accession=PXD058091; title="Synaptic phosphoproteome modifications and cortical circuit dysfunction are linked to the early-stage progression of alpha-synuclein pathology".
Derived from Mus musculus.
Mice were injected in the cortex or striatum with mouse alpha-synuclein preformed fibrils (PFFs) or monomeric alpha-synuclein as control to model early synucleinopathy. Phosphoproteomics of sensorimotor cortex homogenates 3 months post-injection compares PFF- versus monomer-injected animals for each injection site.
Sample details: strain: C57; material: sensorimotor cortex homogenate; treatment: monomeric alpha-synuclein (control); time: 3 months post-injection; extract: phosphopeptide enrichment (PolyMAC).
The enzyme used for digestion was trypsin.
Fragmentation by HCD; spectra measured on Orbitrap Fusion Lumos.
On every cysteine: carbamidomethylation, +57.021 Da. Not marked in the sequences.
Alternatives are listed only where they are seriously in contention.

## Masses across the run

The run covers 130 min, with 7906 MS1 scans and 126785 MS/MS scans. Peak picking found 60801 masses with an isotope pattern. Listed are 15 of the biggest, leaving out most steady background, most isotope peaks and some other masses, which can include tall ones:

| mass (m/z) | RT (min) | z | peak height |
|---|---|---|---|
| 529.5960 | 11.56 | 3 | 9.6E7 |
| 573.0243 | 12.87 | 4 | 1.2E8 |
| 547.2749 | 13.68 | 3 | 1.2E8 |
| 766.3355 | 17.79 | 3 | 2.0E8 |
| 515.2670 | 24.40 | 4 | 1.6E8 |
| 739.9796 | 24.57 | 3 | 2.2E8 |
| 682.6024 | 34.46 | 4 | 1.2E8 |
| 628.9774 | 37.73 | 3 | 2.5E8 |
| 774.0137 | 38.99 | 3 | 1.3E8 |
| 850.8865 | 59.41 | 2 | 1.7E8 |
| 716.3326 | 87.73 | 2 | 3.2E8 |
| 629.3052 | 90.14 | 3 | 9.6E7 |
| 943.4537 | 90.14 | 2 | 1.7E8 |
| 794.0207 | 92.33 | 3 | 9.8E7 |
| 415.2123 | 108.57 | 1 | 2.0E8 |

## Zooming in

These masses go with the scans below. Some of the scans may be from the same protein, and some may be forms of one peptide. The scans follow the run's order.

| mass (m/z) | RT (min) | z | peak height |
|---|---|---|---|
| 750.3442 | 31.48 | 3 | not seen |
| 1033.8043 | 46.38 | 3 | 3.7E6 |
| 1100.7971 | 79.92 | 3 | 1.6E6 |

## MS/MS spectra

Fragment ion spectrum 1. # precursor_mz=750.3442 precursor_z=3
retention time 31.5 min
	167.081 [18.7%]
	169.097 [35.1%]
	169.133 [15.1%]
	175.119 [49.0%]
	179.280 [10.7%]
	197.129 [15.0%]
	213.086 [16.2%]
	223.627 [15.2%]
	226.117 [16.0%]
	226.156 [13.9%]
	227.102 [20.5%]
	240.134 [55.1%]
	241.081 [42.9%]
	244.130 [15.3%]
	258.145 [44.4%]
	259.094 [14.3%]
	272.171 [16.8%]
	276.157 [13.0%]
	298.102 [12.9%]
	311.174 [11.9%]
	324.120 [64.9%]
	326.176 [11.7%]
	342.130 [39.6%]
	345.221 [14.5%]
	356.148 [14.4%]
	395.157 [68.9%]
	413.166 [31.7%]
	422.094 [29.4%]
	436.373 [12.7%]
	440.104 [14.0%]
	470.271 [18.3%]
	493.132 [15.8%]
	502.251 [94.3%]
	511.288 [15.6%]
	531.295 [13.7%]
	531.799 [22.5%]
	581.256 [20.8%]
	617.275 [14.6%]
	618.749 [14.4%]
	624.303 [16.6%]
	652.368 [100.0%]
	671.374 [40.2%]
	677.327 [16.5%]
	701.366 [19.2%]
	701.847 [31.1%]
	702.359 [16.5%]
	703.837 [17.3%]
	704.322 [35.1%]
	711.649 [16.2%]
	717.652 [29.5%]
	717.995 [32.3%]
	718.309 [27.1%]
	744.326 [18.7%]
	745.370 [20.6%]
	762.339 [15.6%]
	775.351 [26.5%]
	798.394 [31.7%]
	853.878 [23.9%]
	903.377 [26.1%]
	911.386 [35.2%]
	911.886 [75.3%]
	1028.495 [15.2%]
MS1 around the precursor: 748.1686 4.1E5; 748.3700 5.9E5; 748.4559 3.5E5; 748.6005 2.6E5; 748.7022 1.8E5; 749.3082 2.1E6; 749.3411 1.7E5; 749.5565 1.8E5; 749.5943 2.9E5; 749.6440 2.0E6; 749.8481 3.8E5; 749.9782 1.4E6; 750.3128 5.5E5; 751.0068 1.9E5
ID: [Acetyl]-SELNTKT[Phospho]PPAANQASDPEEK, 0.65; or [Acetyl]-SELNT[Phospho]KTPPAANQASDPEEK, 0.20
The site of the modification is ambiguous.
Source protein: Purkinje cell protein 4-like protein 1 (Pcp4l1, Q6W8Q3)
Fragment matches (best match):
240.134,int PAA
241.081,b2-18
258.145,y2-18
259.094,b2
276.157,y2
324.120,int DPE-18
342.130,int DPE
356.148,int PEE
502.251,y4
581.256,b10^2
617.275,y5
677.327,y13^2
704.322,y6
744.326,p-18^3
775.351,y7
798.394,b7-98

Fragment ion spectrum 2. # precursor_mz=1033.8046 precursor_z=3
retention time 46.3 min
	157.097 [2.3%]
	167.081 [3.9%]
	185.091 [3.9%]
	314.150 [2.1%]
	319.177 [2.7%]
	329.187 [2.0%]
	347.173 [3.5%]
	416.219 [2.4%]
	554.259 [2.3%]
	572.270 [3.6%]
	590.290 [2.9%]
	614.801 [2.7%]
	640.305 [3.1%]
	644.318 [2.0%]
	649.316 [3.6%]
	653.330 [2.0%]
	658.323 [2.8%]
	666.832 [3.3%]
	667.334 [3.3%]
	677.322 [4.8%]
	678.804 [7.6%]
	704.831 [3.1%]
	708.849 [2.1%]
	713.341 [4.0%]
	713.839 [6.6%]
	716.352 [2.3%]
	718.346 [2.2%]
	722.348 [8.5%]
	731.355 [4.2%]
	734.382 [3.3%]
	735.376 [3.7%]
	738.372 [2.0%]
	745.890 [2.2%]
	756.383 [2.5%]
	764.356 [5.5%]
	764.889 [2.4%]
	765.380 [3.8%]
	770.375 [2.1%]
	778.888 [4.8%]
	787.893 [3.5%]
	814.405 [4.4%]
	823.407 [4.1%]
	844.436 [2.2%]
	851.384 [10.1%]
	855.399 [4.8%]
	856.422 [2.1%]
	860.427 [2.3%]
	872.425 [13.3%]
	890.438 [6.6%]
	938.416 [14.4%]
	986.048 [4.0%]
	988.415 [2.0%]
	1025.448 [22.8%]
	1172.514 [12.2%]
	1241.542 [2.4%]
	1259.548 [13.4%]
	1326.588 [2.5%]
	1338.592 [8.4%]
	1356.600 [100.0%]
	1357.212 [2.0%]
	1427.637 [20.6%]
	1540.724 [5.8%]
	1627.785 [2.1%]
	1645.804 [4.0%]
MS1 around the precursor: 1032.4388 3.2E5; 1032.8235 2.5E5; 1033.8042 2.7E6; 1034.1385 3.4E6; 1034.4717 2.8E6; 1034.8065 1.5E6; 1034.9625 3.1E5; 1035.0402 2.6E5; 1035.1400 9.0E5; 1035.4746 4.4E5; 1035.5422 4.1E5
ID: SS[Phospho]PKEELHPTASSQLAPSFSSSSSSSSGPR, 0.50; or S[Phospho]SPKEELHPTASSQLAPSFSSSSSSSSGPR, 0.45
The site of the modification is ambiguous.
Source protein: Signal-induced proliferation-associated 1-like protein 1 (Sipa1l1, Q8C0T5)
Fragment matches (best match):
157.097,int PS-28
167.081,int PS-18
185.091,int PS
416.219,y4
572.270,int PTASSQ
590.290,y6
677.322,y7
678.804,y14^2
731.355,b14-98^2
734.382,int PKEELH
764.356,y8
787.893,b15-98^2
823.407,b16-98^2
851.384,y9
890.438,b8-98
938.416,y10
988.415,b8
1025.448,y11
1172.514,y12
1241.542,y13-18
1259.548,y13
1338.592,y14-18
1356.600,y14
1427.637,y15
1540.724,y16
1645.804,b16-98

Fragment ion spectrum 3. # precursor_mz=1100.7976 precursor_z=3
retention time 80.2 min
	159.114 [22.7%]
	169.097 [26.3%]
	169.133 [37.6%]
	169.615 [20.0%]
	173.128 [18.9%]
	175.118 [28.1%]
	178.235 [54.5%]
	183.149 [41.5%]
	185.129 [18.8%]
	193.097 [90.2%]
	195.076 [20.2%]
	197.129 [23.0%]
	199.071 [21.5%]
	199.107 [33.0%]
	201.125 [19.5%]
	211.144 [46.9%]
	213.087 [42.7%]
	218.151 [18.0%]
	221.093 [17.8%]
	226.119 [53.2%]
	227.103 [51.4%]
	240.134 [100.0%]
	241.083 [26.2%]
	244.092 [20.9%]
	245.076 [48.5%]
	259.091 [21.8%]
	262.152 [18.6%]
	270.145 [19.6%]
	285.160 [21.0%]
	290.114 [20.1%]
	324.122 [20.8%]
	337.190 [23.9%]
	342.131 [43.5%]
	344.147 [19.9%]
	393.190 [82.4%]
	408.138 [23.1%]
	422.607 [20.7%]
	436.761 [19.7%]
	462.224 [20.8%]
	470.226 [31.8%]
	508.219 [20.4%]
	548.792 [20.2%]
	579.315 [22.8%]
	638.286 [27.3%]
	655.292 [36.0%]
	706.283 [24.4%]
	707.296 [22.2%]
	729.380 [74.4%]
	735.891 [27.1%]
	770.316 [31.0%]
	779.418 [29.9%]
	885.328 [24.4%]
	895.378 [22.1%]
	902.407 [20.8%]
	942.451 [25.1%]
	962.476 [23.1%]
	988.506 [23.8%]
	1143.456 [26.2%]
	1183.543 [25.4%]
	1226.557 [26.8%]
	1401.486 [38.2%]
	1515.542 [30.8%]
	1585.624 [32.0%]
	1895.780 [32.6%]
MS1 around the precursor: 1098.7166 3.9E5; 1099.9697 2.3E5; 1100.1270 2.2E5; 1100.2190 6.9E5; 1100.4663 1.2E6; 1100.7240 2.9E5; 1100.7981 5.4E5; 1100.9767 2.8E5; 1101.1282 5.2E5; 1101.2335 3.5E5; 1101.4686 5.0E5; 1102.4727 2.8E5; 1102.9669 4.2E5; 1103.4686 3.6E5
ID: GYSSLDQS[Phospho]PDEKPLVALDTDSDDDFDMSR isolated at M+2, 0.30; or GYSSLDQSPDEKPLVALDT[Phospho]DSDDDFDMSR isolated at M+2, 0.25; or GYSSLDQSPDEKPLVALDTDS[Phospho]DDDFDMSR isolated at M+2, 0.20; or GYS[Phospho]SLDQSPDEKPLVALDTDSDDDFDMSR isolated at M+2, 0.10
The site of the modification is ambiguous.
Source protein: Protein FAM219A (Fam219a, Q9D772)
Fragment matches (best match):
175.118,y1
193.097,a2
221.093,b2
262.152,y2
290.114,b3-18
324.122,int PDE-18
342.131,int PDE
393.190,y3
470.226,int PDEK
508.219,y4
655.292,y5
770.316,y6
885.328,y7
1401.486,y12-17
1585.624,y14-17

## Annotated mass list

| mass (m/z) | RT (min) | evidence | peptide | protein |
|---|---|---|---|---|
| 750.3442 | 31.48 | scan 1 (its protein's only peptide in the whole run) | [Acetyl]-SELNTKT[Phospho]PPAANQASDPEEK (site uncertain) | Pcp4l1 (rests on one peptide) |
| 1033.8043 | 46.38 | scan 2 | SS[Phospho]PKEELHPTASSQLAPSFSSSSSSSSGPR (site uncertain) | Sipa1l1 |
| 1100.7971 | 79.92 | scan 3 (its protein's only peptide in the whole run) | GYSSLDQS[Phospho]PDEKPLVALDTDSDDDFDMSR isolated at M+2 (site uncertain) | Fam219a (rests on one peptide) |